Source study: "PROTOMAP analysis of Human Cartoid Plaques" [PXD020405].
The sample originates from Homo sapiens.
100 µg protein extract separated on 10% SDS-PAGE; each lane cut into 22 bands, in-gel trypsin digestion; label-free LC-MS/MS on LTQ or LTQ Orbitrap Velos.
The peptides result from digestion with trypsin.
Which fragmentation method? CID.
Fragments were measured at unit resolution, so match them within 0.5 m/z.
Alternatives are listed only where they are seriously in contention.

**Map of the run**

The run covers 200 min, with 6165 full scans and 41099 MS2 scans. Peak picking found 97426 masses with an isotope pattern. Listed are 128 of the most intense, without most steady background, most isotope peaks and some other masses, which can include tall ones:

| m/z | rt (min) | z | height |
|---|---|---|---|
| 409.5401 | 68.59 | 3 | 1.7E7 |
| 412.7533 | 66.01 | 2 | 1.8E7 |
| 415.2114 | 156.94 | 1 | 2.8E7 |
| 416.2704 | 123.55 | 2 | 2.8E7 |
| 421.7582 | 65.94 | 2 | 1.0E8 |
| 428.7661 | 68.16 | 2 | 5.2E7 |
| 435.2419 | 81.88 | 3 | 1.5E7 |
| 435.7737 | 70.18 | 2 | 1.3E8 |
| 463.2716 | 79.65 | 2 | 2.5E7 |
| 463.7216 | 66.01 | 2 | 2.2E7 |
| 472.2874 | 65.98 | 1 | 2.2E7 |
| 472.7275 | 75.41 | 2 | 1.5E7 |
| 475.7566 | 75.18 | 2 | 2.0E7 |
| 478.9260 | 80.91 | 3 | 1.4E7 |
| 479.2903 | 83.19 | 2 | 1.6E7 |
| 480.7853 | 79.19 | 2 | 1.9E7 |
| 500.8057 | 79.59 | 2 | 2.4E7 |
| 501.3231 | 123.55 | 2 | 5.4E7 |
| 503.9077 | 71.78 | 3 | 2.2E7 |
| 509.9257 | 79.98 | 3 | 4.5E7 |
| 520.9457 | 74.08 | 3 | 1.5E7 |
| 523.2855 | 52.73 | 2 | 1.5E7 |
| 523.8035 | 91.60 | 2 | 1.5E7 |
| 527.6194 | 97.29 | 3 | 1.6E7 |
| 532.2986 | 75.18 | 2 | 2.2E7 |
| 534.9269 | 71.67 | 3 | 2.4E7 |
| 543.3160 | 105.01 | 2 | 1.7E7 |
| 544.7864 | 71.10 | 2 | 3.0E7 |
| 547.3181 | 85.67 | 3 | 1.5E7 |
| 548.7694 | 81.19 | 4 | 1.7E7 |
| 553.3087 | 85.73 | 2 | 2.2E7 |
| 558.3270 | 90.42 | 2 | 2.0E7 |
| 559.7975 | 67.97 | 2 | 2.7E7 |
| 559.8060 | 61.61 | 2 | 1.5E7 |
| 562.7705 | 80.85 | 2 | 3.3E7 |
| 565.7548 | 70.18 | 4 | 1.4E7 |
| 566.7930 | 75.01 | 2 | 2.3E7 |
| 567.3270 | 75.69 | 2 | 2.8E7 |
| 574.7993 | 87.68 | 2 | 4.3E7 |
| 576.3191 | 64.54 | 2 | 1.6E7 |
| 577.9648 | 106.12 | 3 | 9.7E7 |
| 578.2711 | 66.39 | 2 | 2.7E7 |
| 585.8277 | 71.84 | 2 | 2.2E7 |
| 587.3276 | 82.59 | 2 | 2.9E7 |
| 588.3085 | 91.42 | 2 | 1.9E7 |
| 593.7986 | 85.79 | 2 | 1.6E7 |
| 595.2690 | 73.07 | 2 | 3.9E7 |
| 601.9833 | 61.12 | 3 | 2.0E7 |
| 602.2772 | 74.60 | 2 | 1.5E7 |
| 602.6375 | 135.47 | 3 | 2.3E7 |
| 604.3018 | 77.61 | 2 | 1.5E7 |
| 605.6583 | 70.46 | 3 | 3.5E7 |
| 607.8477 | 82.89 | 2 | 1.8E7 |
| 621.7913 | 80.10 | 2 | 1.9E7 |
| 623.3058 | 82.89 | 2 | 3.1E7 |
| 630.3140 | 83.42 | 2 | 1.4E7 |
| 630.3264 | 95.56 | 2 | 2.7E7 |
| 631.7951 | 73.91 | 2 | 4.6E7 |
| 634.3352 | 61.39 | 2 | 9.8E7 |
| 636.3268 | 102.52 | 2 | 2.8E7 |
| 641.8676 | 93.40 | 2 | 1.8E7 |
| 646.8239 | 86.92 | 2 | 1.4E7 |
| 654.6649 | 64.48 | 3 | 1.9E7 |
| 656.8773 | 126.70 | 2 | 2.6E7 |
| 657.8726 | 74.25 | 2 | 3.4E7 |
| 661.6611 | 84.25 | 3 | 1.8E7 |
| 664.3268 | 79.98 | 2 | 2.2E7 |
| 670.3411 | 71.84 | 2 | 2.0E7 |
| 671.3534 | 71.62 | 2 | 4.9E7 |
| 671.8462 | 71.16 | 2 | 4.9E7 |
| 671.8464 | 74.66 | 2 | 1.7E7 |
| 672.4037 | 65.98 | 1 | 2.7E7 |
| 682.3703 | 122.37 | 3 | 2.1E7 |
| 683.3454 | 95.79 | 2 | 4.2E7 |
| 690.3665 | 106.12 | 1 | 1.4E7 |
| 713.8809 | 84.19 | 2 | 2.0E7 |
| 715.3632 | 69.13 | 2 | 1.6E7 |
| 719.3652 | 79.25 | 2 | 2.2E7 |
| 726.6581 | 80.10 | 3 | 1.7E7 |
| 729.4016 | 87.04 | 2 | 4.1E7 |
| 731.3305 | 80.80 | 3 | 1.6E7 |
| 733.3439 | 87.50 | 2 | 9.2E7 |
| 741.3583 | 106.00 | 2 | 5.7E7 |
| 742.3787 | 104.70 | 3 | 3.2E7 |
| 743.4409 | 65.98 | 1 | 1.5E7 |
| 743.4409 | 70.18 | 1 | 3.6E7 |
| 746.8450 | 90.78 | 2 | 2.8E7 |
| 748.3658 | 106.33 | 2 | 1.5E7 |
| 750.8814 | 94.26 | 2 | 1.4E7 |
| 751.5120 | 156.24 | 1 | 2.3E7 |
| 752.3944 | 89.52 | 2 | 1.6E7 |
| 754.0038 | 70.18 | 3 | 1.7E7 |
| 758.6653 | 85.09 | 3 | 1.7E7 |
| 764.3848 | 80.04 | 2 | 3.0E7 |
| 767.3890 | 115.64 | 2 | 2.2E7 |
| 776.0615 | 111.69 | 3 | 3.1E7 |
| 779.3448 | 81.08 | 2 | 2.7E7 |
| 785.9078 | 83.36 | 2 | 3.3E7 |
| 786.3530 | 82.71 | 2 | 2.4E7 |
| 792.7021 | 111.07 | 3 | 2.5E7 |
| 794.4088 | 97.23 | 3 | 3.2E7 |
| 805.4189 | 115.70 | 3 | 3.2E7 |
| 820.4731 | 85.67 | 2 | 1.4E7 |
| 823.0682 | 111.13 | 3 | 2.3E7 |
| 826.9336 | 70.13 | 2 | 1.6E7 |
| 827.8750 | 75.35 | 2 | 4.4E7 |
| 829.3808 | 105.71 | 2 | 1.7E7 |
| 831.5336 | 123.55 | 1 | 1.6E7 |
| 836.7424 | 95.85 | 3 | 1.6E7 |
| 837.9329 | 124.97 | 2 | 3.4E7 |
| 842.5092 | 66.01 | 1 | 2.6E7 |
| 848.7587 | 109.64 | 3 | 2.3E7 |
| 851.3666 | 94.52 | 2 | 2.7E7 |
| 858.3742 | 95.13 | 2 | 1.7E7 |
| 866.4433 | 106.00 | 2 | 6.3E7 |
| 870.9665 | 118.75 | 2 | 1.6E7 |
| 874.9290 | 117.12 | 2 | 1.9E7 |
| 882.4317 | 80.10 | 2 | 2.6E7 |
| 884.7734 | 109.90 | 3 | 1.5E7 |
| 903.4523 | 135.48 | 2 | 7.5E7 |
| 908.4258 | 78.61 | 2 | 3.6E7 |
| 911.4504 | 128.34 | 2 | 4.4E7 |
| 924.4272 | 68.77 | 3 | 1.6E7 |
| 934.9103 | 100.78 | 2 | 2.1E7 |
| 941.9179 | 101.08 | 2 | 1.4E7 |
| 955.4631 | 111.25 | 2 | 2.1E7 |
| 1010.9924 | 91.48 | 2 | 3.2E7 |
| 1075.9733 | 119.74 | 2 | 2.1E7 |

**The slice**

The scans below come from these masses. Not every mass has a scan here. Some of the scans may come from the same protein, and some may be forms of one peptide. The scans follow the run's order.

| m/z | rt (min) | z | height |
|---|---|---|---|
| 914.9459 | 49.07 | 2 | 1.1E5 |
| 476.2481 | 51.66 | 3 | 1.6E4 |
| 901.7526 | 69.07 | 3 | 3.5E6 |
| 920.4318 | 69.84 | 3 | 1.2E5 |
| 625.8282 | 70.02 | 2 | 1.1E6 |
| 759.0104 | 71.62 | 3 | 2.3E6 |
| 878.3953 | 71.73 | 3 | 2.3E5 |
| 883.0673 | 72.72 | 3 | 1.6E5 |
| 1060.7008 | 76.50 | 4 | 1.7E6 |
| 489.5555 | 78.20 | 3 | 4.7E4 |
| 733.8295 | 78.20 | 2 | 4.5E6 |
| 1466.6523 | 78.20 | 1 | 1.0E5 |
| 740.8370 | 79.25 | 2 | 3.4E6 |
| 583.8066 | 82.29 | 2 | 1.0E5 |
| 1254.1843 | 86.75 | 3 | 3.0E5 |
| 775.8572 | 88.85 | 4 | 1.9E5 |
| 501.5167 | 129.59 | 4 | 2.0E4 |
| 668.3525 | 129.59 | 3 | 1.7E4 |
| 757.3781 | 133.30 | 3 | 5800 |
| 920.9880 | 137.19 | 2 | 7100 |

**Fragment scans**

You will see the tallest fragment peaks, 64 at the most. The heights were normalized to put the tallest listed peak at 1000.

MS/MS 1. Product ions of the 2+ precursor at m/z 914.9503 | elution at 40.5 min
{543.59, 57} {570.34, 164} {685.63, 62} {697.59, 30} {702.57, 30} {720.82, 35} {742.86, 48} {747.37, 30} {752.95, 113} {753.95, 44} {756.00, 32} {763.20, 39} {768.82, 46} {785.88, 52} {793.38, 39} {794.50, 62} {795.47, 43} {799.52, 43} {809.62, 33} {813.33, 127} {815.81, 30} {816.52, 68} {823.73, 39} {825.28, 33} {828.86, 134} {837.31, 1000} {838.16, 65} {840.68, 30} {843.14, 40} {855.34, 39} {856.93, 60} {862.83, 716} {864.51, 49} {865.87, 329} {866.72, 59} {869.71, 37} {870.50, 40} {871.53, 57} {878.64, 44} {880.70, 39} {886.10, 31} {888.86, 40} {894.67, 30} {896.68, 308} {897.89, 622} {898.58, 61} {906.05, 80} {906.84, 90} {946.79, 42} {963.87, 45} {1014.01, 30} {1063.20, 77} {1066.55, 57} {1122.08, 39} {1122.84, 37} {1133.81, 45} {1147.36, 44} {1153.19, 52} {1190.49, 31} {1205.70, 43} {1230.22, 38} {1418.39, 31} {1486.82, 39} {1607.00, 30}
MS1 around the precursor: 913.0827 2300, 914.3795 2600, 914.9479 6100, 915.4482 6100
Sequence: VGPP(+15.99)GP(+15.99)SGNAGPP(+15.99)GPP(+15.99)GPAGK (less likely); VGP(+15.99)P(+15.99)GPSGNAGPP(+15.99)GPP(+15.99)GPAGK (less likely)
Source protein: Collagen alpha-1(I) chain (COL1A1, P02452), if the peptide is right
Ions assigned for the leading candidate:
{543.59, 57}(?) {570.34, 164}(?) {685.63, 62}(?) {697.59, 30}(?) {702.57, 30}(?) {720.82, 35}(?) {742.86, 48}(?) {747.37, 30}(?) {752.95, 113}(?) {753.95, 44}(?) {756.00, 32}(?) {763.20, 39}(?) {768.82, 46}(?) {785.88, 52}(?) {793.38, 39}(?) {794.50, 62}(?) {795.47, 43}(?) {799.52, 43}(?) {809.62, 33}(y9) {813.33, 127}(?) {815.81, 30}(?) {816.52, 68}(?) {823.73, 39}(?) {825.28, 33}(?) {828.86, 134}(?) {837.31, 1000}(y19++) {838.16, 65}(?) {840.68, 30}(?) {843.14, 40}(?) {855.34, 39}(?) {856.93, 60}(?) {862.83, 716}(?) {864.51, 49}(?) {865.87, 329}(y20++) {866.72, 59}(?) {869.71, 37}(?) {870.50, 40}(?) {871.53, 57}(?) {878.64, 44}(?) {880.70, 39}(?) {886.10, 31}(?) {888.86, 40}(?) {894.67, 30}(?) {896.68, 308}(?) {897.89, 622}(?) {898.58, 61}(?) {906.05, 80}(?) {906.84, 90}(?) {946.79, 42}(y11-NH3) {963.87, 45}(y11) {1014.01, 30}(?) {1063.20, 77}(?) {1066.55, 57}(?) {1122.08, 39}(?) {1122.84, 37}(?) {1133.81, 45}(b13) {1147.36, 44}(?) {1153.19, 52}(?) {1190.49, 31}(?) {1205.70, 43}(y14) {1230.22, 38}(?) {1418.39, 31}(?) {1486.82, 39}(?) {1607.00, 30}(?)

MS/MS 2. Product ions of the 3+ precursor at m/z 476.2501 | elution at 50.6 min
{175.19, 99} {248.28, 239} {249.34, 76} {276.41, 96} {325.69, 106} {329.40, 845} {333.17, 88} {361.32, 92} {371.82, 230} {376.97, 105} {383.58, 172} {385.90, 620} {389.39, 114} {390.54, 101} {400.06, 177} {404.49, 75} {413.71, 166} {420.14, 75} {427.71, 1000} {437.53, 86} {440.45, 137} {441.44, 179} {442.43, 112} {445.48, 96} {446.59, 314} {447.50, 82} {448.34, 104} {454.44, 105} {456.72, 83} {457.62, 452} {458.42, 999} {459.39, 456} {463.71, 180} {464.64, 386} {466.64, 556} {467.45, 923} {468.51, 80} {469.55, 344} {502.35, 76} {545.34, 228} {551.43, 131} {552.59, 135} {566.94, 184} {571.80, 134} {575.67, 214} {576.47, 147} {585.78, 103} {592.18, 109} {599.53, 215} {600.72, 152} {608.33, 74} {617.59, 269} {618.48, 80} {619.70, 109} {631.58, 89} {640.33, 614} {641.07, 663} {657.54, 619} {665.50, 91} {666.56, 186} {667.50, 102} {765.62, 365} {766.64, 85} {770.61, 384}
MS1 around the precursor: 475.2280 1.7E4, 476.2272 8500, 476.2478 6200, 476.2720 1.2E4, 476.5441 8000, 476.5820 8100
Sequence: ELEERIMELHK (about even)
Source protein: Band 4.1-like protein 1 (EPB41L1, Q9H4G0), if the peptide is right
Ions assigned:
{175.19, 99}(?) {248.28, 239}(?) {249.34, 76}(?) {276.41, 96}(?) {325.69, 106}(?) {329.40, 845}(y5++ or b5++) {333.17, 88}(?) {361.32, 92}(?) {371.82, 230}(?) {376.97, 105}(b6-H2O++ or y6-H2O++) {383.58, 172}(?) {385.90, 620}(y6++ or b6++) {389.39, 114}(?) {390.54, 101}(?) {400.06, 177}(?) {404.49, 75}(?) {413.71, 166}(?) {420.14, 75}(?) {427.71, 1000}(?) {437.53, 86}(?) {440.45, 137}(?) {441.44, 179}(?) {442.43, 112}(?) {445.48, 96}(?) {446.59, 314}(?) {447.50, 82}(?) {448.34, 104}(?) {454.44, 105}(?) {456.72, 83}(?) {457.62, 452}(?) {458.42, 999}(?) {459.39, 456}(?) {463.71, 180}(?) {464.64, 386}(?) {466.64, 556}(?) {467.45, 923}(?) {468.51, 80}(?) {469.55, 344}(?) {502.35, 76}(?) {545.34, 228}(?) {551.43, 131}(?) {552.59, 135}(?) {566.94, 184}(?) {571.80, 134}(?) {575.67, 214}(?) {576.47, 147}(?) {585.78, 103}(?) {592.18, 109}(?) {599.53, 215}(?) {600.72, 152}(?) {608.33, 74}(?) {617.59, 269}(?) {618.48, 80}(?) {619.70, 109}(?) {631.58, 89}(?) {640.33, 614}(?) {641.07, 663}(b10++) {657.54, 619}(y5) {665.50, 91}(?) {666.56, 186}(?) {667.50, 102}(?) {765.62, 365}(?) {766.64, 85}(?) {770.61, 384}(y6 or b6)

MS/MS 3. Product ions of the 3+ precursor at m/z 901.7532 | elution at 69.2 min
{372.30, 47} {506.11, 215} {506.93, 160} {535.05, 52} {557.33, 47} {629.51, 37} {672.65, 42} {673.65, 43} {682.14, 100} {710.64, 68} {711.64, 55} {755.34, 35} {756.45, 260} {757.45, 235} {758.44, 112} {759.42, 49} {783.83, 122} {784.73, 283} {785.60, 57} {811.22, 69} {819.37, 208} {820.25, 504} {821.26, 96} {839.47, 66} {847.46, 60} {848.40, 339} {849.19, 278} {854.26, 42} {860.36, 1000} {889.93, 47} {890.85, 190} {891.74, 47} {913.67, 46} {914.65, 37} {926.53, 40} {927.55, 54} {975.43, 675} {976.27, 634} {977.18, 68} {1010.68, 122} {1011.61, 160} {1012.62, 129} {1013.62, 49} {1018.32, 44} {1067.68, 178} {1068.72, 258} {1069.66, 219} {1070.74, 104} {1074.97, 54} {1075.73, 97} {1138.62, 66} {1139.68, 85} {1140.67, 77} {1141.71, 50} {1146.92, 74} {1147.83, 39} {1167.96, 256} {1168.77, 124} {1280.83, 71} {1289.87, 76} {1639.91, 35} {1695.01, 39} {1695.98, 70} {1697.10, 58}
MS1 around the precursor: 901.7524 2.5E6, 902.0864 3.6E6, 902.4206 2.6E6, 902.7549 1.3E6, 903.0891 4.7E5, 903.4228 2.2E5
Sequence: GAP(+15.99)GDRGEP(+15.99)GPP(+15.99)GPAGFAGPP(+15.99)GADGQPGAK (less likely)
Source protein: Collagen alpha-1(I) chain (COL1A1, P02452), if the peptide is right
Ions assigned:
{372.30, 47}(y4) {506.11, 215}(y11++) {506.93, 160}(?) {535.05, 52}(?) {557.33, 47}(y6) {629.51, 37}(?) {672.65, 42}(?) {673.65, 43}(?) {682.14, 100}(?) {710.64, 68}(?) {711.64, 55}(?) {755.34, 35}(?) {756.45, 260}(b8) {757.45, 235}(?) {758.44, 112}(?) {759.42, 49}(?) {783.83, 122}(b17++) {784.73, 283}(y18++) {785.60, 57}(?) {811.22, 69}(?) {819.37, 208}(b18++) {820.25, 504}(?) {821.26, 96}(?) {839.47, 66}(?) {847.46, 60}(b19++) {848.40, 339}(?) {849.19, 278}(?) {854.26, 42}(?) {860.36, 1000}(?) {889.93, 47}(?) {890.85, 190}(?) {891.74, 47}(?) {913.67, 46}(y10) {914.65, 37}(?) {926.53, 40}(b10) {927.55, 54}(?) {975.43, 675}(?) {976.27, 634}(?) {977.18, 68}(?) {1010.68, 122}(y11) {1011.61, 160}(?) {1012.62, 129}(?) {1013.62, 49}(?) {1018.32, 44}(?) {1067.68, 178}(y12) {1068.72, 258}(?) {1069.66, 219}(?) {1070.74, 104}(?) {1074.97, 54}(?) {1075.73, 97}(?) {1138.62, 66}(y13) {1139.68, 85}(?) {1140.67, 77}(?) {1141.71, 50}(?) {1146.92, 74}(?) {1147.83, 39}(?) {1167.96, 256}(?) {1168.77, 124}(?) {1280.83, 71}(?) {1289.87, 76}(?) {1639.91, 35}(?) {1695.01, 39}(?) {1695.98, 70}(?) {1697.10, 58}(?)

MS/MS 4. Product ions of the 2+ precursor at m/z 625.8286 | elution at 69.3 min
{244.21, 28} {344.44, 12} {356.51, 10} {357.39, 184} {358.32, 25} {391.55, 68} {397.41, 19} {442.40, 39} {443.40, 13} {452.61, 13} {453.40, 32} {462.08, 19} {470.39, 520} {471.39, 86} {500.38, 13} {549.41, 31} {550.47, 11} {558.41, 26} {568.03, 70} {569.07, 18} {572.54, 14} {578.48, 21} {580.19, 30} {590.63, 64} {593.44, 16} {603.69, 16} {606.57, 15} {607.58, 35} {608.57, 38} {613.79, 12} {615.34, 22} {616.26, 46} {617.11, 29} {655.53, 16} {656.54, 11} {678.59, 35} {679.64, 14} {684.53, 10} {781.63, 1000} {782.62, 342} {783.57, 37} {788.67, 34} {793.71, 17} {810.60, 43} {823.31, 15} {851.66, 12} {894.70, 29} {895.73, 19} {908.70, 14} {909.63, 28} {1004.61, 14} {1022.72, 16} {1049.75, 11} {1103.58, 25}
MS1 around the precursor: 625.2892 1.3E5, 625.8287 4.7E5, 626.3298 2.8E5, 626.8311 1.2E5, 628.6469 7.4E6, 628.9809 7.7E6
Sequence: DQLLPPSPNNR (more likely than not)
Source protein: Collagen alpha-1(VI) chain (COL6A1, P12109), if the peptide is right
Ions assigned:
{244.21, 28}(b2) {344.44, 12}(?) {356.51, 10}(?) {357.39, 184}(b3) {358.32, 25}(b3 M+1) {391.55, 68}(y7++) {397.41, 19}(?) {442.40, 39}(a4) {443.40, 13}(?) {452.61, 13}(?) {453.40, 32}(b4-NH3) {462.08, 19}(?) {470.39, 520}(b4) {471.39, 86}(b4 M+1) {500.38, 13}(?) {549.41, 31}(b5-H2O) {550.47, 11}(?) {558.41, 26}(?) {568.03, 70}(?) {569.07, 18}(?) {572.54, 14}(?) {578.48, 21}(?) {580.19, 30}(?) {590.63, 64}(?) {593.44, 16}(?) {603.69, 16}(?) {606.57, 15}(?) {607.58, 35}(?) {608.57, 38}(?) {613.79, 12}(?) {615.34, 22}(?) {616.26, 46}(?) {617.11, 29}(?) {655.53, 16}(?) {656.54, 11}(?) {678.59, 35}(?) {679.64, 14}(?) {684.53, 10}(?) {781.63, 1000}(y7) {782.62, 342}(y7 M+1) {783.57, 37}(?) {788.67, 34}(?) {793.71, 17}(?) {810.60, 43}(?) {823.31, 15}(?) {851.66, 12}(?) {894.70, 29}(y8) {895.73, 19}(y8 M+1) {908.70, 14}(?) {909.63, 28}(?) {1004.61, 14}(?) {1022.72, 16}(?) {1049.75, 11}(?) {1103.58, 25}(?)

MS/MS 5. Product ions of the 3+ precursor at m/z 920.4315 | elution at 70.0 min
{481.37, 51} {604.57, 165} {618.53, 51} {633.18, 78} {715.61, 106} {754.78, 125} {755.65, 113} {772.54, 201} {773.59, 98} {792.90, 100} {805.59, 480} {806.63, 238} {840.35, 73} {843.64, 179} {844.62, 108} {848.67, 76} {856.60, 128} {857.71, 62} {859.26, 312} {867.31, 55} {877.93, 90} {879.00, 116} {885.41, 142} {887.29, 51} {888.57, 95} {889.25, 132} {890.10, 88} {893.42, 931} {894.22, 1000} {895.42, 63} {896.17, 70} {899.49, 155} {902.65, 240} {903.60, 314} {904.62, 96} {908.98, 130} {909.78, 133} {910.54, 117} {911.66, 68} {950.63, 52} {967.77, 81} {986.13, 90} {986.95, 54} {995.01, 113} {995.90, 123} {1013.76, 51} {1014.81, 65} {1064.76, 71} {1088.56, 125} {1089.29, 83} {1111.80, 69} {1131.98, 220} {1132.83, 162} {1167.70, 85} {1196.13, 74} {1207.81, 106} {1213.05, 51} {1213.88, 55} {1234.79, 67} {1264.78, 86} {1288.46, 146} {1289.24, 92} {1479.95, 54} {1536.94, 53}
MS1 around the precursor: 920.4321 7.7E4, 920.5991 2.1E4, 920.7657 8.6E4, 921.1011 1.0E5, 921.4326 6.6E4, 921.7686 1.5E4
Sequence: QGPSGASGERGPP(+15.99)GPM(+15.99)GPPGLAGPP(+15.99)GESGR (less likely); QGPSGASGERGPP(+15.99)GPMGPP(+15.99)GLAGPP(+15.99)GESGR (less likely); QGPSGASGERGPP(+15.99)GP(+15.99)MGPPGLAGPP(+15.99)GESGR (less likely)
Source protein: Collagen alpha-1(I) chain (COL1A1, P02452), if the peptide is right
Ions assigned for the leading candidate:
{481.37, 51}(?) {604.57, 165}(y13++) {618.53, 51}(y6) {633.18, 78}(?) {715.61, 106}(?) {754.78, 125}(y16++ or y24+++) {755.65, 113}(?) {772.54, 201}(y8 or y25-H2O+++) {773.59, 98}(?) {792.90, 100}(?) {805.59, 480}(?) {806.63, 238}(?) {840.35, 73}(y18++) {843.64, 179}(y9) {844.62, 108}(y9 M+1) {848.67, 76}(?) {856.60, 128}(?) {857.71, 62}(?) {859.26, 312}(?) {867.31, 55}(?) {877.93, 90}(y29+++) {879.00, 116}(?) {885.41, 142}(?) {887.29, 51}(?) {888.57, 95}(y19++) {889.25, 132}(?) {890.10, 88}(?) {893.42, 931}(b20-H2O++) {894.22, 1000}(?) {895.42, 63}(?) {896.17, 70}(?) {899.49, 155}(a10) {902.65, 240}(b20++) {903.60, 314}(?) {904.62, 96}(?) {908.98, 130}(?) {909.78, 133}(?) {910.54, 117}(?) {911.66, 68}(?) {950.63, 52}(?) {967.77, 81}(?) {986.13, 90}(?) {986.95, 54}(?) {995.01, 113}(?) {995.90, 123}(?) {1013.76, 51}(?) {1014.81, 65}(?) {1064.76, 71}(?) {1088.56, 125}(?) {1089.29, 83}(?) {1111.80, 69}(?) {1131.98, 220}(y24++) {1132.83, 162}(?) {1167.70, 85}(?) {1196.13, 74}(?) {1207.81, 106}(y13) {1213.05, 51}(?) {1213.88, 55}(?) {1234.79, 67}(?) {1264.78, 86}(b28++ or y14) {1288.46, 146}(?) {1289.24, 92}(?) {1479.95, 54}(?) {1536.94, 53}(?)

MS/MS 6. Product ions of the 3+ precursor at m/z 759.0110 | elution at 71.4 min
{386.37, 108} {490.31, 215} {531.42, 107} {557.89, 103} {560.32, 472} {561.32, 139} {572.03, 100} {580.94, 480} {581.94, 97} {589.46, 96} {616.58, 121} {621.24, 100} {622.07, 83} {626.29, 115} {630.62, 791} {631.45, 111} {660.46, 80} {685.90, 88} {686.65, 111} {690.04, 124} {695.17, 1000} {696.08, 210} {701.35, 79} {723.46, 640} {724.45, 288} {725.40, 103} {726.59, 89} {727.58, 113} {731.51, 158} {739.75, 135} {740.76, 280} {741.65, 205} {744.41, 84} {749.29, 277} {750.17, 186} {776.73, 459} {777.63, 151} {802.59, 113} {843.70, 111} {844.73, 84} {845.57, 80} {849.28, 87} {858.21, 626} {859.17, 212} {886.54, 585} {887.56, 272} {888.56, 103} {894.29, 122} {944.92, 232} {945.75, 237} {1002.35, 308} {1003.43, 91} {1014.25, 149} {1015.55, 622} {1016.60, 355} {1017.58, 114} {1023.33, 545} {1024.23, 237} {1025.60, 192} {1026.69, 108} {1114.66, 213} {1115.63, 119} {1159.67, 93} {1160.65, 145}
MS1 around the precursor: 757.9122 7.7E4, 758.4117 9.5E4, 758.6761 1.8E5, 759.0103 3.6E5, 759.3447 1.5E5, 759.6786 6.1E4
Sequence: ATATVPDSSGGGGGGSGASQ(-17.03)TGAANTR (less likely)
Source protein: Gametogenetin (GGN, Q86UU5), if the peptide is right
Ions assigned:
{386.37, 108}(?) {490.31, 215}(?) {531.42, 107}(?) {557.89, 103}(?) {560.32, 472}(?) {561.32, 139}(?) {572.03, 100}(?) {580.94, 480}(y13++) {581.94, 97}(?) {589.46, 96}(y6) {616.58, 121}(?) {621.24, 100}(?) {622.07, 83}(?) {626.29, 115}(?) {630.62, 791}(b16++) {631.45, 111}(?) {660.46, 80}(?) {685.90, 88}(?) {686.65, 111}(?) {690.04, 124}(?) {695.17, 1000}(y17++) {696.08, 210}(?) {701.35, 79}(?) {723.46, 640}(y18++) {724.45, 288}(?) {725.40, 103}(?) {726.59, 89}(?) {727.58, 113}(?) {731.51, 158}(?) {739.75, 135}(?) {740.76, 280}(?) {741.65, 205}(?) {744.41, 84}(?) {749.29, 277}(?) {750.17, 186}(?) {776.73, 459}(?) {777.63, 151}(?) {802.59, 113}(?) {843.70, 111}(?) {844.73, 84}(?) {845.57, 80}(?) {849.28, 87}(?) {858.21, 626}(?) {859.17, 212}(?) {886.54, 585}(?) {887.56, 272}(?) {888.56, 103}(?) {894.29, 122}(?) {944.92, 232}(?) {945.75, 237}(?) {1002.35, 308}(?) {1003.43, 91}(?) {1014.25, 149}(?) {1015.55, 622}(?) {1016.60, 355}(?) {1017.58, 114}(?) {1023.33, 545}(?) {1024.23, 237}(?) {1025.60, 192}(?) {1026.69, 108}(?) {1114.66, 213}(?) {1115.63, 119}(?) {1159.67, 93}(?) {1160.65, 145}(y13)

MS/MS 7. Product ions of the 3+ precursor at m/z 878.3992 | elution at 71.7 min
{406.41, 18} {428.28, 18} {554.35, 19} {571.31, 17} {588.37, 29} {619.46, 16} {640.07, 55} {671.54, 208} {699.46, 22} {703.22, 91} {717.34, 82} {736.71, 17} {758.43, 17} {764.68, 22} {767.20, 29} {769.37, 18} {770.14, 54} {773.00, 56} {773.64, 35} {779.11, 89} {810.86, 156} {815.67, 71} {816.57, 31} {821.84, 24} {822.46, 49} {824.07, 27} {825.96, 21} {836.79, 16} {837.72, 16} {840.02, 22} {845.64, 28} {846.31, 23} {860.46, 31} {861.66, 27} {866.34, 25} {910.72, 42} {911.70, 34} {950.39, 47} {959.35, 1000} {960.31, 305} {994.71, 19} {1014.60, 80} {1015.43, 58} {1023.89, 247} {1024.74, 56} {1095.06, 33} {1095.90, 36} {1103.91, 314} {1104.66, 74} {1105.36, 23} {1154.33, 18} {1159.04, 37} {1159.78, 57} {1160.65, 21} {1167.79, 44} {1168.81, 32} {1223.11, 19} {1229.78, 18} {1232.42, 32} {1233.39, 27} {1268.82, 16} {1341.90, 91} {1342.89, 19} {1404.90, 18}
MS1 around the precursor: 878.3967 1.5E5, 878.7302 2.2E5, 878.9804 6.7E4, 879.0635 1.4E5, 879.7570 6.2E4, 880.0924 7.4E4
Sequence: VAEQC(+57.02)EPAESQPEALSEKEDVC(+57.02)K (almost certain)
Source protein: TATA element modulatory factor (TMF1, P82094)
Ions assigned:
{406.41, 18}(?) {428.28, 18}(?) {554.35, 19}(?) {571.31, 17}(?) {588.37, 29}(b5) {619.46, 16}(?) {640.07, 55}(?) {671.54, 208}(?) {699.46, 22}(?) {703.22, 91}(y12++) {717.34, 82}(b6) {736.71, 17}(?) {758.43, 17}(?) {764.68, 22}(?) {767.20, 29}(?) {769.37, 18}(?) {770.14, 54}(?) {773.00, 56}(?) {773.64, 35}(?) {779.11, 89}(y20+++) {810.86, 156}(y14++) {815.67, 71}(?) {816.57, 31}(?) {821.84, 24}(?) {822.46, 49}(?) {824.07, 27}(?) {825.96, 21}(?) {836.79, 16}(?) {837.72, 16}(?) {840.02, 22}(?) {845.64, 28}(?) {846.31, 23}(?) {860.46, 31}(?) {861.66, 27}(?) {866.34, 25}(?) {910.72, 42}(y16++) {911.70, 34}(?) {950.39, 47}(?) {959.35, 1000}(y17++) {960.31, 305}(?) {994.71, 19}(?) {1014.60, 80}(?) {1015.43, 58}(?) {1023.89, 247}(y18++) {1024.74, 56}(?) {1095.06, 33}(?) {1095.90, 36}(?) {1103.91, 314}(y19++) {1104.66, 74}(?) {1105.36, 23}(?) {1154.33, 18}(?) {1159.04, 37}(?) {1159.78, 57}(?) {1160.65, 21}(?) {1167.79, 44}(y20++) {1168.81, 32}(?) {1223.11, 19}(?) {1229.78, 18}(?) {1232.42, 32}(?) {1233.39, 27}(?) {1268.82, 16}(?) {1341.90, 91}(?) {1342.89, 19}(?) {1404.90, 18}(?)

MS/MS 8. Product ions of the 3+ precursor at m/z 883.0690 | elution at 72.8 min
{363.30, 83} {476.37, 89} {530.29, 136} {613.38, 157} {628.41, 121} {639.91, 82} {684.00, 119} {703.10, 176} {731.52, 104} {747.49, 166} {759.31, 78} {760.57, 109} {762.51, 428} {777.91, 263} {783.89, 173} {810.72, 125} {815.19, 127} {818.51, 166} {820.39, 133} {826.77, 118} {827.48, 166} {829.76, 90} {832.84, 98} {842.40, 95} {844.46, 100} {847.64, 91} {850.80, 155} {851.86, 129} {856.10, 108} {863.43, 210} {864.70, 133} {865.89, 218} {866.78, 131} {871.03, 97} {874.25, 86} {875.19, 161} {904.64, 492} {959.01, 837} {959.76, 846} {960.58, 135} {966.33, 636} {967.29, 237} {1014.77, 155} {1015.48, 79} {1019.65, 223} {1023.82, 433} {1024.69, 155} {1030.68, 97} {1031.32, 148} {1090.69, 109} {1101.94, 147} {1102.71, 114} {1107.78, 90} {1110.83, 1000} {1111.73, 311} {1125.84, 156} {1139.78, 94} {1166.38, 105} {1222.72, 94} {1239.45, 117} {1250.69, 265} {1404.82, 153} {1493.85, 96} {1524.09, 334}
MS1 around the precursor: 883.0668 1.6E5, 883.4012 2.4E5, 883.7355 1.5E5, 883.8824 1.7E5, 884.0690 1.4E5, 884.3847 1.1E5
Sequence: VAEQC(+57.02)E(+14.02)PAESQPEALSEKEDVC(+57.02)K (less likely); VAE(+14.02)QC(+57.02)EPAESQPEALSEKEDVC(+57.02)K (less likely)
Source protein: TATA element modulatory factor (TMF1, P82094), if the peptide is right
Ions assigned for the leading candidate:
{363.30, 83}(?) {476.37, 89}(?) {530.29, 136}(?) {613.38, 157}(b11-H2O++) {628.41, 121}(?) {639.91, 82}(y17+++) {684.00, 119}(?) {703.10, 176}(y12++) {731.52, 104}(?) {747.49, 166}(?) {759.31, 78}(?) {760.57, 109}(?) {762.51, 428}(?) {777.91, 263}(?) {783.89, 173}(?) {810.72, 125}(y14++) {815.19, 127}(?) {818.51, 166}(b15-H2O++) {820.39, 133}(?) {826.77, 118}(?) {827.48, 166}(b15++) {829.76, 90}(?) {832.84, 98}(?) {842.40, 95}(?) {844.46, 100}(?) {847.64, 91}(?) {850.80, 155}(?) {851.86, 129}(?) {856.10, 108}(?) {863.43, 210}(?) {864.70, 133}(?) {865.89, 218}(?) {866.78, 131}(?) {871.03, 97}(b16++) {874.25, 86}(?) {875.19, 161}(y15++) {904.64, 492}(?) {959.01, 837}(y17++) {959.76, 846}(?) {960.58, 135}(?) {966.33, 636}(?) {967.29, 237}(?) {1014.77, 155}(?) {1015.48, 79}(?) {1019.65, 223}(?) {1023.82, 433}(?) {1024.69, 155}(?) {1030.68, 97}(y18++) {1031.32, 148}(?) {1090.69, 109}(?) {1101.94, 147}(?) {1102.71, 114}(?) {1107.78, 90}(y9) {1110.83, 1000}(y19++) {1111.73, 311}(?) {1125.84, 156}(?) {1139.78, 94}(?) {1166.38, 105}(?) {1222.72, 94}(?) {1239.45, 117}(y21++) {1250.69, 265}(?) {1404.82, 153}(y12) {1493.85, 96}(?) {1524.09, 334}(?)

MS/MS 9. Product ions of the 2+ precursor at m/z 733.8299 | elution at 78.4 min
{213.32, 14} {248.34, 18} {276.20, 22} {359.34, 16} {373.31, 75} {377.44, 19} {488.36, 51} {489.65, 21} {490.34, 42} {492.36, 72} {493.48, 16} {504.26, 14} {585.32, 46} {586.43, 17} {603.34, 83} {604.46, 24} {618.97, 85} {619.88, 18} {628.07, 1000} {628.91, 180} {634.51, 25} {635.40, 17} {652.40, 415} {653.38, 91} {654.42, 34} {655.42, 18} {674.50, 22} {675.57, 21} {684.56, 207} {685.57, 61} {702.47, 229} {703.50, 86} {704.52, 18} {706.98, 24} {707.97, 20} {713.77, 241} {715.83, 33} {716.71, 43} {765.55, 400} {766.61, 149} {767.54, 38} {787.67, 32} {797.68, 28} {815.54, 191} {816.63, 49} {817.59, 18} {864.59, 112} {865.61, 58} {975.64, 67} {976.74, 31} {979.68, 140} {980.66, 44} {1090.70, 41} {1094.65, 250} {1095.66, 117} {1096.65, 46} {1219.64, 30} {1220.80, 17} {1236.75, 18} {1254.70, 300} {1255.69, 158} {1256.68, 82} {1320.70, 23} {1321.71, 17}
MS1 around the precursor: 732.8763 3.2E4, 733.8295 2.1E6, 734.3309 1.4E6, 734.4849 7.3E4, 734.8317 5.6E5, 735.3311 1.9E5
Sequence: VLC(+57.02)DDVIC(+57.02)DETK (almost certain)
Source protein: Collagen alpha-1(I) chain (COL1A1, P02452)
Ions assigned:
{213.32, 14}(b2) {248.34, 18}(y2) {276.20, 22}(?) {359.34, 16}(?) {373.31, 75}(b3) {377.44, 19}(y3) {488.36, 51}(b4) {489.65, 21}(?) {490.34, 42}(y8++) {492.36, 72}(y4) {493.48, 16}(y4 M+1) {504.26, 14}(?) {585.32, 46}(b5-H2O) {586.43, 17}(b5-H2O M+1) {603.34, 83}(b5) {604.46, 24}(b5 M+1) {618.97, 85}(y10-H2O++) {619.88, 18}(?) {628.07, 1000}(y10++) {628.91, 180}(?) {634.51, 25}(y5-H2O) {635.40, 17}(?) {652.40, 415}(y5) {653.38, 91}(y5 M+1) {654.42, 34}(?) {655.42, 18}(?) {674.50, 22}(a6) {675.57, 21}(?) {684.56, 207}(y11++ or b6-H2O) {685.57, 61}(?) {702.47, 229}(b6) {703.50, 86}(b6 M+1) {704.52, 18}(?) {706.98, 24}(?) {707.97, 20}(?) {713.77, 241}(?) {715.83, 33}(?) {716.71, 43}(?) {765.55, 400}(y6) {766.61, 149}(y6 M+1) {767.54, 38}(?) {787.67, 32}(?) {797.68, 28}(b7-H2O) {815.54, 191}(b7) {816.63, 49}(b7 M+1) {817.59, 18}(?) {864.59, 112}(y7) {865.61, 58}(y7 M+1) {975.64, 67}(b8) {976.74, 31}(b8 M+1) {979.68, 140}(y8) {980.66, 44}(y8 M+1) {1090.70, 41}(b9) {1094.65, 250}(y9) {1095.66, 117}(y9 M+1) {1096.65, 46}(?) {1219.64, 30}(b10) {1220.80, 17}(b10 M+1) {1236.75, 18}(?) {1254.70, 300}(y10) {1255.69, 158}(y10 M+1) {1256.68, 82}(?) {1320.70, 23}(b11) {1321.71, 17}(b11 M+1)

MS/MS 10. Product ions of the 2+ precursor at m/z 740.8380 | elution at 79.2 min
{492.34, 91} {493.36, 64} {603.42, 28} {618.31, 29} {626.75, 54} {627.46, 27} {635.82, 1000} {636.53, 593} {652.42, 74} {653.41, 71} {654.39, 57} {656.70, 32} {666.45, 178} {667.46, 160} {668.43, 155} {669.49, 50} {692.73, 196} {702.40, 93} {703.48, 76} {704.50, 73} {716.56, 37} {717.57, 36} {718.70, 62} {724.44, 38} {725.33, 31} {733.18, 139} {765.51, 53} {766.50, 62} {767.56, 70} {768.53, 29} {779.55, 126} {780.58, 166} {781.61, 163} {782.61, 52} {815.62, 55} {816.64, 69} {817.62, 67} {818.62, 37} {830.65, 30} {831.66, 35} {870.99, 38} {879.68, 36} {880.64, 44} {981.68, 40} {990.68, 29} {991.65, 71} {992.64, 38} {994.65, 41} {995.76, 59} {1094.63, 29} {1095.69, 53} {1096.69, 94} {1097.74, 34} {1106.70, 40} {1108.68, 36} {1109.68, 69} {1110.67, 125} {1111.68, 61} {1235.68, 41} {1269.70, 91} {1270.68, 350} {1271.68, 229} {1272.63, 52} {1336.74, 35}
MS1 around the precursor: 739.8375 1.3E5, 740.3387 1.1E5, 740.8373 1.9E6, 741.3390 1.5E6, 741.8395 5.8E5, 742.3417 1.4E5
Sequence: VLC(+57.02)DDVIC(+71.04)DETK (less likely)
Source protein: Collagen alpha-1(I) chain (COL1A1, P02452), if the peptide is right
Ions assigned:
{492.34, 91}(y4) {493.36, 64}(?) {603.42, 28}(b5) {618.31, 29}(?) {626.75, 54}(?) {627.46, 27}(?) {635.82, 1000}(?) {636.53, 593}(?) {652.42, 74}(?) {653.41, 71}(?) {654.39, 57}(?) {656.70, 32}(?) {666.45, 178}(y5) {667.46, 160}(?) {668.43, 155}(?) {669.49, 50}(?) {692.73, 196}(?) {702.40, 93}(b6) {703.48, 76}(?) {704.50, 73}(?) {716.56, 37}(?) {717.57, 36}(?) {718.70, 62}(?) {724.44, 38}(?) {725.33, 31}(?) {733.18, 139}(?) {765.51, 53}(?) {766.50, 62}(?) {767.56, 70}(?) {768.53, 29}(?) {779.55, 126}(y6) {780.58, 166}(?) {781.61, 163}(?) {782.61, 52}(?) {815.62, 55}(b7) {816.64, 69}(?) {817.62, 67}(?) {818.62, 37}(?) {830.65, 30}(?) {831.66, 35}(?) {870.99, 38}(?) {879.68, 36}(?) {880.64, 44}(?) {981.68, 40}(?) {990.68, 29}(?) {991.65, 71}(?) {992.64, 38}(?) {994.65, 41}(?) {995.76, 59}(?) {1094.63, 29}(?) {1095.69, 53}(?) {1096.69, 94}(?) {1097.74, 34}(?) {1106.70, 40}(?) {1108.68, 36}(y9) {1109.68, 69}(?) {1110.67, 125}(?) {1111.68, 61}(?) {1235.68, 41}(?) {1269.70, 91}(?) {1270.68, 350}(?) {1271.68, 229}(?) {1272.63, 52}(?) {1336.74, 35}(?)

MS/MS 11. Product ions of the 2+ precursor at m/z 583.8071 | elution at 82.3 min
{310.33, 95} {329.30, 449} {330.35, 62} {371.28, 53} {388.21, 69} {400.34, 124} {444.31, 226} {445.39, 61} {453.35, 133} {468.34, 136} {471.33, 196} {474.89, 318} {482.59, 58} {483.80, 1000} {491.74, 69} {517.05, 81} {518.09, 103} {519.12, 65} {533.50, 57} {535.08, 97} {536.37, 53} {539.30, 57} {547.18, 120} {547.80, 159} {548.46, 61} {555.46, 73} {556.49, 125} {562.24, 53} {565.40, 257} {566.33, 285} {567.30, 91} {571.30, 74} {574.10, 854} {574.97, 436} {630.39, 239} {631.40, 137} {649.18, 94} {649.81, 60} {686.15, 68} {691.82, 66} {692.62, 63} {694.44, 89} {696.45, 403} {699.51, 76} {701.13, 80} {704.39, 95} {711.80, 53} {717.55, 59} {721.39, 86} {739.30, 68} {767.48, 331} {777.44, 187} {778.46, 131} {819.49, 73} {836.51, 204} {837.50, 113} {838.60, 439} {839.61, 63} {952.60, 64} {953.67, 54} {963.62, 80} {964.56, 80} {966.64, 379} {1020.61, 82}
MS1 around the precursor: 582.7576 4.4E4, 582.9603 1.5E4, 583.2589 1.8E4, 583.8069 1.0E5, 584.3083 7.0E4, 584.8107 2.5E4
Sequence: SIQAALDSAYK (almost certain)
Source protein: TATA element modulatory factor (TMF1, P82094)
Ions assigned:
{310.33, 95}(y2) {329.30, 449}(b3) {330.35, 62}(?) {371.28, 53}(?) {388.21, 69}(?) {400.34, 124}(b4) {444.31, 226}(?) {445.39, 61}(?) {453.35, 133}(b5-H2O) {468.34, 136}(y4) {471.33, 196}(b5) {474.89, 318}(?) {482.59, 58}(?) {483.80, 1000}(y9++) {491.74, 69}(?) {517.05, 81}(?) {518.09, 103}(?) {519.12, 65}(?) {533.50, 57}(?) {535.08, 97}(?) {536.37, 53}(?) {539.30, 57}(?) {547.18, 120}(?) {547.80, 159}(?) {548.46, 61}(?) {555.46, 73}(?) {556.49, 125}(a6) {562.24, 53}(?) {565.40, 257}(y5-H2O) {566.33, 285}(y5-NH3 or b6-H2O) {567.30, 91}(?) {571.30, 74}(?) {574.10, 854}(?) {574.97, 436}(?) {630.39, 239}(?) {631.40, 137}(?) {649.18, 94}(?) {649.81, 60}(?) {686.15, 68}(?) {691.82, 66}(?) {692.62, 63}(?) {694.44, 89}(?) {696.45, 403}(y6) {699.51, 76}(b7) {701.13, 80}(?) {704.39, 95}(?) {711.80, 53}(?) {717.55, 59}(?) {721.39, 86}(?) {739.30, 68}(?) {767.48, 331}(y7) {777.44, 187}(?) {778.46, 131}(?) {819.49, 73}(?) {836.51, 204}(?) {837.50, 113}(?) {838.60, 439}(y8) {839.61, 63}(?) {952.60, 64}(?) {953.67, 54}(?) {963.62, 80}(?) {964.56, 80}(?) {966.64, 379}(y9) {1020.61, 82}(b10)

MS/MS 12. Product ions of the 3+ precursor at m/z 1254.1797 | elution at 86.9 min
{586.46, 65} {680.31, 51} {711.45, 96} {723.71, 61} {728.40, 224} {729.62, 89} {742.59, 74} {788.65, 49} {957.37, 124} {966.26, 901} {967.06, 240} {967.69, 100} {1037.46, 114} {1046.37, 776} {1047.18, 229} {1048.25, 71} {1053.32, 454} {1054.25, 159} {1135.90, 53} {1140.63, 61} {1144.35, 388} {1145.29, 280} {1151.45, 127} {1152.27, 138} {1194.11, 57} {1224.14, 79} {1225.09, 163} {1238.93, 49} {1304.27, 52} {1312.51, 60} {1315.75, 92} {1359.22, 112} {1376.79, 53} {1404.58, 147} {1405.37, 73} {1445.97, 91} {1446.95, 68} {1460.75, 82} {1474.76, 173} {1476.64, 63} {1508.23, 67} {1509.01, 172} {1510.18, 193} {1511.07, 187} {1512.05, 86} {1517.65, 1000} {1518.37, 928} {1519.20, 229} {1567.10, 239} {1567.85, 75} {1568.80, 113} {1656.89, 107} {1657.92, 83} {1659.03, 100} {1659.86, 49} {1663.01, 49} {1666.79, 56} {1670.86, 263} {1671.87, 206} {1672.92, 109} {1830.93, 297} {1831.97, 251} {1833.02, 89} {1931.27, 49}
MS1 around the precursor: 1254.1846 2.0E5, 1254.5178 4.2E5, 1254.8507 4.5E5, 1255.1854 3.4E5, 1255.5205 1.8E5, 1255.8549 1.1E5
Sequence: NC(+57.02)PGAEVPEGEC(+71.04)C(+57.02)PVC(+57.02)PDGSESPTDQETTGVEGPK (about even)
Source protein: Collagen alpha-1(I) chain (COL1A1, P02452), if the peptide is right
Ions assigned:
{586.46, 65}(y6) {680.31, 51}(y13++) {711.45, 96}(b7-NH3) {723.71, 61}(y14++) {728.40, 224}(b7) {729.62, 89}(?) {742.59, 74}(?) {788.65, 49}(y8) {957.37, 124}(?) {966.26, 901}(y19++) {967.06, 240}(?) {967.69, 100}(?) {1037.46, 114}(?) {1046.37, 776}(y20++) {1047.18, 229}(?) {1048.25, 71}(?) {1053.32, 454}(?) {1054.25, 159}(?) {1135.90, 53}(?) {1140.63, 61}(b11) {1144.35, 388}(y22++) {1145.29, 280}(?) {1151.45, 127}(?) {1152.27, 138}(?) {1194.11, 57}(?) {1224.14, 79}(y23++) {1225.09, 163}(?) {1238.93, 49}(?) {1304.27, 52}(?) {1312.51, 60}(?) {1315.75, 92}(?) {1359.22, 112}(?) {1376.79, 53}(?) {1404.58, 147}(?) {1405.37, 73}(?) {1445.97, 91}(y14) {1446.95, 68}(y14 M+1) {1460.75, 82}(?) {1474.76, 173}(b13) {1476.64, 63}(?) {1508.23, 67}(y28-H2O++) {1509.01, 172}(?) {1510.18, 193}(?) {1511.07, 187}(?) {1512.05, 86}(?) {1517.65, 1000}(?) {1518.37, 928}(?) {1519.20, 229}(?) {1567.10, 239}(y29++) {1567.85, 75}(?) {1568.80, 113}(?) {1656.89, 107}(?) {1657.92, 83}(?) {1659.03, 100}(?) {1659.86, 49}(?) {1663.01, 49}(?) {1666.79, 56}(?) {1670.86, 263}(b15) {1671.87, 206}(b15 M+1) {1672.92, 109}(?) {1830.93, 297}(b16) {1831.97, 251}(b16 M+1) {1833.02, 89}(?) {1931.27, 49}(?)

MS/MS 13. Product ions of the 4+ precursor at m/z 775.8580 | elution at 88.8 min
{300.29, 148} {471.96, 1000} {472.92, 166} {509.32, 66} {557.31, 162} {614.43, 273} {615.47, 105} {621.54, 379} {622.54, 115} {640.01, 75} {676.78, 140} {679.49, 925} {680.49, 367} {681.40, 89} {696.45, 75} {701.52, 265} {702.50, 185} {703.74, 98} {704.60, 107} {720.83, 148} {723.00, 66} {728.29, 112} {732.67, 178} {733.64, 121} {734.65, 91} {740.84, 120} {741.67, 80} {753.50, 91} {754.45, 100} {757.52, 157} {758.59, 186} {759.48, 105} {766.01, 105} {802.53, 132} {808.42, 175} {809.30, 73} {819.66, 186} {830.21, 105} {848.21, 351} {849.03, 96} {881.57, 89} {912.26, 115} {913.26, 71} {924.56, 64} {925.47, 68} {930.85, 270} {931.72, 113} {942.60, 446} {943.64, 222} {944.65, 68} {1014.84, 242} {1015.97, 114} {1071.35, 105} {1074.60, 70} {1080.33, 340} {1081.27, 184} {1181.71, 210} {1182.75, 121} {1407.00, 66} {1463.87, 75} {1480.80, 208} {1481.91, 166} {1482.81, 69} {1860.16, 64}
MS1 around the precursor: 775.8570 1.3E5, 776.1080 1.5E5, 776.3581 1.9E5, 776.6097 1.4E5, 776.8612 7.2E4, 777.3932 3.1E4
Sequence: GLP(+15.99)GPP(+15.99)GAPGP(+15.99)QGFQGPP(+15.99)GEP(+15.99)GEP(+15.99)GASGPMGPR (less likely); GLP(+15.99)GPP(+15.99)GAP(+15.99)GPQGFQGP(+15.99)PGEP(+15.99)GEP(+15.99)GASGPMGPR (less likely)
Source protein: Collagen alpha-1(I) chain (COL1A1, P02452), if the peptide is right
Ions assigned for the leading candidate:
{300.29, 148}(?) {471.96, 1000}(y10++) {472.92, 166}(?) {509.32, 66}(?) {557.31, 162}(y5) {614.43, 273}(y6) {615.47, 105}(y6 M+1) {621.54, 379}(y13++) {622.54, 115}(?) {640.01, 75}(b14++) {676.78, 140}(?) {679.49, 925}(b8) {680.49, 367}(b8 M+1) {681.40, 89}(?) {696.45, 75}(?) {701.52, 265}(y7) {702.50, 185}(?) {703.74, 98}(?) {704.60, 107}(?) {720.83, 148}(?) {723.00, 66}(?) {728.29, 112}(?) {732.67, 178}(b16++) {733.64, 121}(?) {734.65, 91}(?) {740.84, 120}(?) {741.67, 80}(?) {753.50, 91}(?) {754.45, 100}(y8-H2O) {757.52, 157}(?) {758.59, 186}(b9-H2O) {759.48, 105}(b9-H2O M+1) {766.01, 105}(?) {802.53, 132}(?) {808.42, 175}(?) {809.30, 73}(?) {819.66, 186}(y17++) {830.21, 105}(?) {848.21, 351}(y18++) {849.03, 96}(?) {881.57, 89}(?) {912.26, 115}(y19++) {913.26, 71}(?) {924.56, 64}(y10-H2O) {925.47, 68}(y10-NH3) {930.85, 270}(b20++) {931.72, 113}(?) {942.60, 446}(y10) {943.64, 222}(y10 M+1) {944.65, 68}(?) {1014.84, 242}(?) {1015.97, 114}(?) {1071.35, 105}(b23-H2O++) {1074.60, 70}(b12) {1080.33, 340}(b23++) {1081.27, 184}(?) {1181.71, 210}(?) {1182.75, 121}(?) {1407.00, 66}(?) {1463.87, 75}(?) {1480.80, 208}(?) {1481.91, 166}(?) {1482.81, 69}(?) {1860.16, 64}(b20)

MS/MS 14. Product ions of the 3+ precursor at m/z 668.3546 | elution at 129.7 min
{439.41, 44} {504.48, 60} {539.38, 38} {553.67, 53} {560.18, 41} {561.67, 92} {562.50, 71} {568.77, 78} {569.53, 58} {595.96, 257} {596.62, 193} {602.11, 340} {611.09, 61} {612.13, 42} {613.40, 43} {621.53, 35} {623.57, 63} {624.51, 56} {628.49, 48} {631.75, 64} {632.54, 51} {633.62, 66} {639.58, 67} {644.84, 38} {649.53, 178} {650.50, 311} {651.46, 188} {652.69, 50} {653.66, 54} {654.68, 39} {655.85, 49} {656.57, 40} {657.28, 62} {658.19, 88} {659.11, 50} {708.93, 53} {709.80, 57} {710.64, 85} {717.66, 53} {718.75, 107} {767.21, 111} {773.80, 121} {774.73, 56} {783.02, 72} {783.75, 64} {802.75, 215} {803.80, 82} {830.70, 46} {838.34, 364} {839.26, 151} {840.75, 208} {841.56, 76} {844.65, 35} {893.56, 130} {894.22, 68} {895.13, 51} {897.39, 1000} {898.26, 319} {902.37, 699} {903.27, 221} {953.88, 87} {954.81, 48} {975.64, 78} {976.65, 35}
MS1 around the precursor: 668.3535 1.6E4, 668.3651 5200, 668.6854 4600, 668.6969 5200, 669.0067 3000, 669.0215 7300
Sequence: SIQAALDSAYKELTDLHK (almost certain)
Source protein: TATA element modulatory factor (TMF1, P82094)
Ions assigned:
{439.41, 44}(?) {504.48, 60}(?) {539.38, 38}(?) {553.67, 53}(?) {560.18, 41}(?) {561.67, 92}(?) {562.50, 71}(?) {568.77, 78}(?) {569.53, 58}(?) {595.96, 257}(?) {596.62, 193}(?) {602.11, 340}(y16+++) {611.09, 61}(?) {612.13, 42}(?) {613.40, 43}(y5) {621.53, 35}(?) {623.57, 63}(?) {624.51, 56}(?) {628.49, 48}(?) {631.75, 64}(?) {632.54, 51}(?) {633.62, 66}(?) {639.58, 67}(?) {644.84, 38}(?) {649.53, 178}(?) {650.50, 311}(?) {651.46, 188}(?) {652.69, 50}(?) {653.66, 54}(?) {654.68, 39}(?) {655.85, 49}(?) {656.57, 40}(?) {657.28, 62}(?) {658.19, 88}(?) {659.11, 50}(?) {708.93, 53}(?) {709.80, 57}(?) {710.64, 85}(y12++) {717.66, 53}(?) {718.75, 107}(?) {767.21, 111}(y13++) {773.80, 121}(?) {774.73, 56}(?) {783.02, 72}(?) {783.75, 64}(?) {802.75, 215}(y14++) {803.80, 82}(?) {830.70, 46}(?) {838.34, 364}(y15++) {839.26, 151}(?) {840.75, 208}(?) {841.56, 76}(?) {844.65, 35}(?) {893.56, 130}(?) {894.22, 68}(?) {895.13, 51}(?) {897.39, 1000}(?) {898.26, 319}(?) {902.37, 699}(y16++) {903.27, 221}(?) {953.88, 87}(?) {954.81, 48}(?) {975.64, 78}(?) {976.65, 35}(?)

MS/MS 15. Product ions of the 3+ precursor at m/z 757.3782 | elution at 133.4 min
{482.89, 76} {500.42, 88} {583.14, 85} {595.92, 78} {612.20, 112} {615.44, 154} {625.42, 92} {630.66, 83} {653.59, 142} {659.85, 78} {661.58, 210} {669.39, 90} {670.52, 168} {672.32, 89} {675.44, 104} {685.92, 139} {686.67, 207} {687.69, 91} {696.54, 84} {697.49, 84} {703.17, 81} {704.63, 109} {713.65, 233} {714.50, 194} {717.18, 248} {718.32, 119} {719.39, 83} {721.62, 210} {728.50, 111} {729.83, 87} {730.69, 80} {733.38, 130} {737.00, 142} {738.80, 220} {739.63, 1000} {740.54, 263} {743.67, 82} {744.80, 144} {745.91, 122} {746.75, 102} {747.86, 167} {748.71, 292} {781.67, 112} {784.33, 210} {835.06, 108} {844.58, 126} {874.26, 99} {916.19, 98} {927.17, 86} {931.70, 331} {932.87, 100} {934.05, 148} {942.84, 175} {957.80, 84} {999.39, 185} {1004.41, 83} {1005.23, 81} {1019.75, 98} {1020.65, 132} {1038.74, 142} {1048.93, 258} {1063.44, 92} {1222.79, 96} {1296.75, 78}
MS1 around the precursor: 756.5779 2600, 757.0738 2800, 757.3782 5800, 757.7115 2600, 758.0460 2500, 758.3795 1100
Sequence: YVC(+57.02)MVQTGVDSVSSAADLIVR (highly likely)
Source protein: Contactin-3 (CNTN3, Q9P232)
Ions assigned:
{482.89, 76}(?) {500.42, 88}(y4) {583.14, 85}(?) {595.92, 78}(?) {612.20, 112}(?) {615.44, 154}(y5) {625.42, 92}(?) {630.66, 83}(?) {653.59, 142}(b5) {659.85, 78}(?) {661.58, 210}(?) {669.39, 90}(?) {670.52, 168}(b12++) {672.32, 89}(?) {675.44, 104}(?) {685.92, 139}(?) {686.67, 207}(y6) {687.69, 91}(y6 M+1) {696.54, 84}(?) {697.49, 84}(?) {703.17, 81}(?) {704.63, 109}(?) {713.65, 233}(?) {714.50, 194}(?) {717.18, 248}(?) {718.32, 119}(?) {719.39, 83}(?) {721.62, 210}(?) {728.50, 111}(?) {729.83, 87}(?) {730.69, 80}(?) {733.38, 130}(?) {737.00, 142}(?) {738.80, 220}(?) {739.63, 1000}(y7-H2O) {740.54, 263}(y7-H2O M+1) {743.67, 82}(?) {744.80, 144}(?) {745.91, 122}(?) {746.75, 102}(?) {747.86, 167}(?) {748.71, 292}(?) {781.67, 112}(b6) {784.33, 210}(?) {835.06, 108}(?) {844.58, 126}(y8) {874.26, 99}(?) {916.19, 98}(?) {927.17, 86}(?) {931.70, 331}(y9) {932.87, 100}(y9 M+1) {934.05, 148}(?) {942.84, 175}(b18++) {957.80, 84}(?) {999.39, 185}(b19++) {1004.41, 83}(?) {1005.23, 81}(?) {1019.75, 98}(?) {1020.65, 132}(b9-H2O) {1038.74, 142}(b9) {1048.93, 258}(b20++) {1063.44, 92}(?) {1222.79, 96}(?) {1296.75, 78}(?)

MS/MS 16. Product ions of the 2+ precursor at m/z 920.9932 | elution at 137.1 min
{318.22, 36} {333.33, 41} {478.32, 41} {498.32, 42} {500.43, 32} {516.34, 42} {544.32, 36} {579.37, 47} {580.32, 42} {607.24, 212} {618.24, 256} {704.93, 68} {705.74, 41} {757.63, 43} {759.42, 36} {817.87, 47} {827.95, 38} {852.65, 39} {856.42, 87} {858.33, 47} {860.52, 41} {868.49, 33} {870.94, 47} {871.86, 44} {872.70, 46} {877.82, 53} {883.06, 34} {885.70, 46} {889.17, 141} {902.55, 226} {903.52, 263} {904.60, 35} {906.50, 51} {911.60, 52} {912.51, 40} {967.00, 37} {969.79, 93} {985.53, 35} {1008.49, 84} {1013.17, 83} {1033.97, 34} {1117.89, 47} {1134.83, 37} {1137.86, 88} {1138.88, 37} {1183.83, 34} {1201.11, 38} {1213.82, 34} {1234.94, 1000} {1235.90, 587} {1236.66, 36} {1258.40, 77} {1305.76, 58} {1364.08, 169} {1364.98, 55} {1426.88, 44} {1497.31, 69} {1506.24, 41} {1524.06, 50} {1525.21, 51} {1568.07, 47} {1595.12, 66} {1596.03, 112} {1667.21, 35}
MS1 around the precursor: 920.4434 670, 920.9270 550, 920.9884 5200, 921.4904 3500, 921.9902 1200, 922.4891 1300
Sequence: VM(+15.99)AC(+57.02)EPPALVELVAAVR (highly likely)
Source protein: Soluble scavenger receptor cysteine-rich domain-containing protein SSC5D (SSC5D, A1L4H1)
Ions assigned:
{318.22, 36}(b3) {333.33, 41}(?) {478.32, 41}(b4) {498.32, 42}(?) {500.43, 32}(?) {516.34, 42}(?) {544.32, 36}(?) {579.37, 47}(a5) {580.32, 42}(?) {607.24, 212}(b5) {618.24, 256}(y12++) {704.93, 68}(?) {705.74, 41}(?) {757.63, 43}(y7) {759.42, 36}(?) {817.87, 47}(?) {827.95, 38}(?) {852.65, 39}(?) {856.42, 87}(y8) {858.33, 47}(?) {860.52, 41}(?) {868.49, 33}(?) {870.94, 47}(?) {871.86, 44}(?) {872.70, 46}(b8) {877.82, 53}(?) {883.06, 34}(?) {885.70, 46}(?) {889.17, 141}(?) {902.55, 226}(?) {903.52, 263}(?) {904.60, 35}(?) {906.50, 51}(?) {911.60, 52}(?) {912.51, 40}(?) {967.00, 37}(?) {969.79, 93}(y9) {985.53, 35}(b9) {1008.49, 84}(?) {1013.17, 83}(?) {1033.97, 34}(?) {1117.89, 47}(?) {1134.83, 37}(?) {1137.86, 88}(y11) {1138.88, 37}(y11 M+1) {1183.83, 34}(?) {1201.11, 38}(?) {1213.82, 34}(b11) {1234.94, 1000}(y12) {1235.90, 587}(y12 M+1) {1236.66, 36}(?) {1258.40, 77}(?) {1305.76, 58}(?) {1364.08, 169}(y13) {1364.98, 55}(y13 M+1) {1426.88, 44}(?) {1497.31, 69}(?) {1506.24, 41}(?) {1524.06, 50}(y14) {1525.21, 51}(y14 M+1) {1568.07, 47}(b15) {1595.12, 66}(y15) {1596.03, 112}(?) {1667.21, 35}(b16)

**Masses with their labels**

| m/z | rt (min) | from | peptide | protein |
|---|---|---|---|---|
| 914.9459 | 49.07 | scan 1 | VGPP(+15.99)GP(+15.99)SGNAGPP(+15.99)GPP(+15.99)GPAGK (only a guess) | COL1A1, if the peptide is right |
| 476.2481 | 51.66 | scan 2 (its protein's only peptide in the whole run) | ELEERIMELHK (only a guess) | EPB41L1, if the peptide is right (rests on one peptide) |
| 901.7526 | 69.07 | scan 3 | GAP(+15.99)GDRGEP(+15.99)GPP(+15.99)GPAGFAGPP(+15.99)GADGQPGAK (only a guess) | COL1A1, if the peptide is right |
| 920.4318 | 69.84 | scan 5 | QGPSGASGERGPP(+15.99)GPM(+15.99)GPPGLAGPP(+15.99)GESGR (only a guess) | COL1A1, if the peptide is right |
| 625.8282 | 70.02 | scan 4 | DQLLPPSPNNR (uncertain) | COL6A1, if the peptide is right |
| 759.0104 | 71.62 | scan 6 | ATATVPDSSGGGGGGSGASQ(-17.03)TGAANTR (only a guess) | GGN, if the peptide is right |
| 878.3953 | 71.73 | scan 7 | VAEQC(+57.02)EPAESQPEALSEKEDVC(+57.02)K | TMF1 |
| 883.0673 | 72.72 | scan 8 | VAEQC(+57.02)E(+14.02)PAESQPEALSEKEDVC(+57.02)K (only a guess) | TMF1, if the peptide is right |
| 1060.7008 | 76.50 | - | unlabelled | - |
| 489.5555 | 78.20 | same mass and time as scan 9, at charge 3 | VLC(+57.02)DDVIC(+57.02)DETK | COL1A1 |
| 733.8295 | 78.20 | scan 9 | VLC(+57.02)DDVIC(+57.02)DETK | COL1A1 |
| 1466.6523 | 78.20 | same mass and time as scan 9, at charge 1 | VLC(+57.02)DDVIC(+57.02)DETK | COL1A1 |
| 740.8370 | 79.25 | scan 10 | VLC(+57.02)DDVIC(+71.04)DETK (only a guess) | COL1A1, if the peptide is right |
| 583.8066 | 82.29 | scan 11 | SIQAALDSAYK | TMF1 |
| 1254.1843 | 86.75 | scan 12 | NC(+57.02)PGAEVPEGEC(+71.04)C(+57.02)PVC(+57.02)PDGSESPTDQETTGVEGPK (only a guess) | COL1A1, if the peptide is right |
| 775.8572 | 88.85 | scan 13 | GLP(+15.99)GPP(+15.99)GAPGP(+15.99)QGFQGPP(+15.99)GEP(+15.99)GEP(+15.99)GASGPMGPR (only a guess) | COL1A1, if the peptide is right |
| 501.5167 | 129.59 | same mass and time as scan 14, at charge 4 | SIQAALDSAYKELTDLHK | TMF1 |
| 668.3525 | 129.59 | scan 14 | SIQAALDSAYKELTDLHK | TMF1 |
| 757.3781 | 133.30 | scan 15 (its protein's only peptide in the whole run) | YVC(+57.02)MVQTGVDSVSSAADLIVR | CNTN3 (rests on one peptide) |
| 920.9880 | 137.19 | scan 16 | VM(+15.99)AC(+57.02)EPPALVELVAAVR | SSC5D |

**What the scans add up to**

- Scans 7, 11 and 14: 3 peptides of TATA element modulatory factor (TMF1, P82094). These scans cover residues 427-449 and 655-672 of its 1093 residues. Scan 8 may belong here too.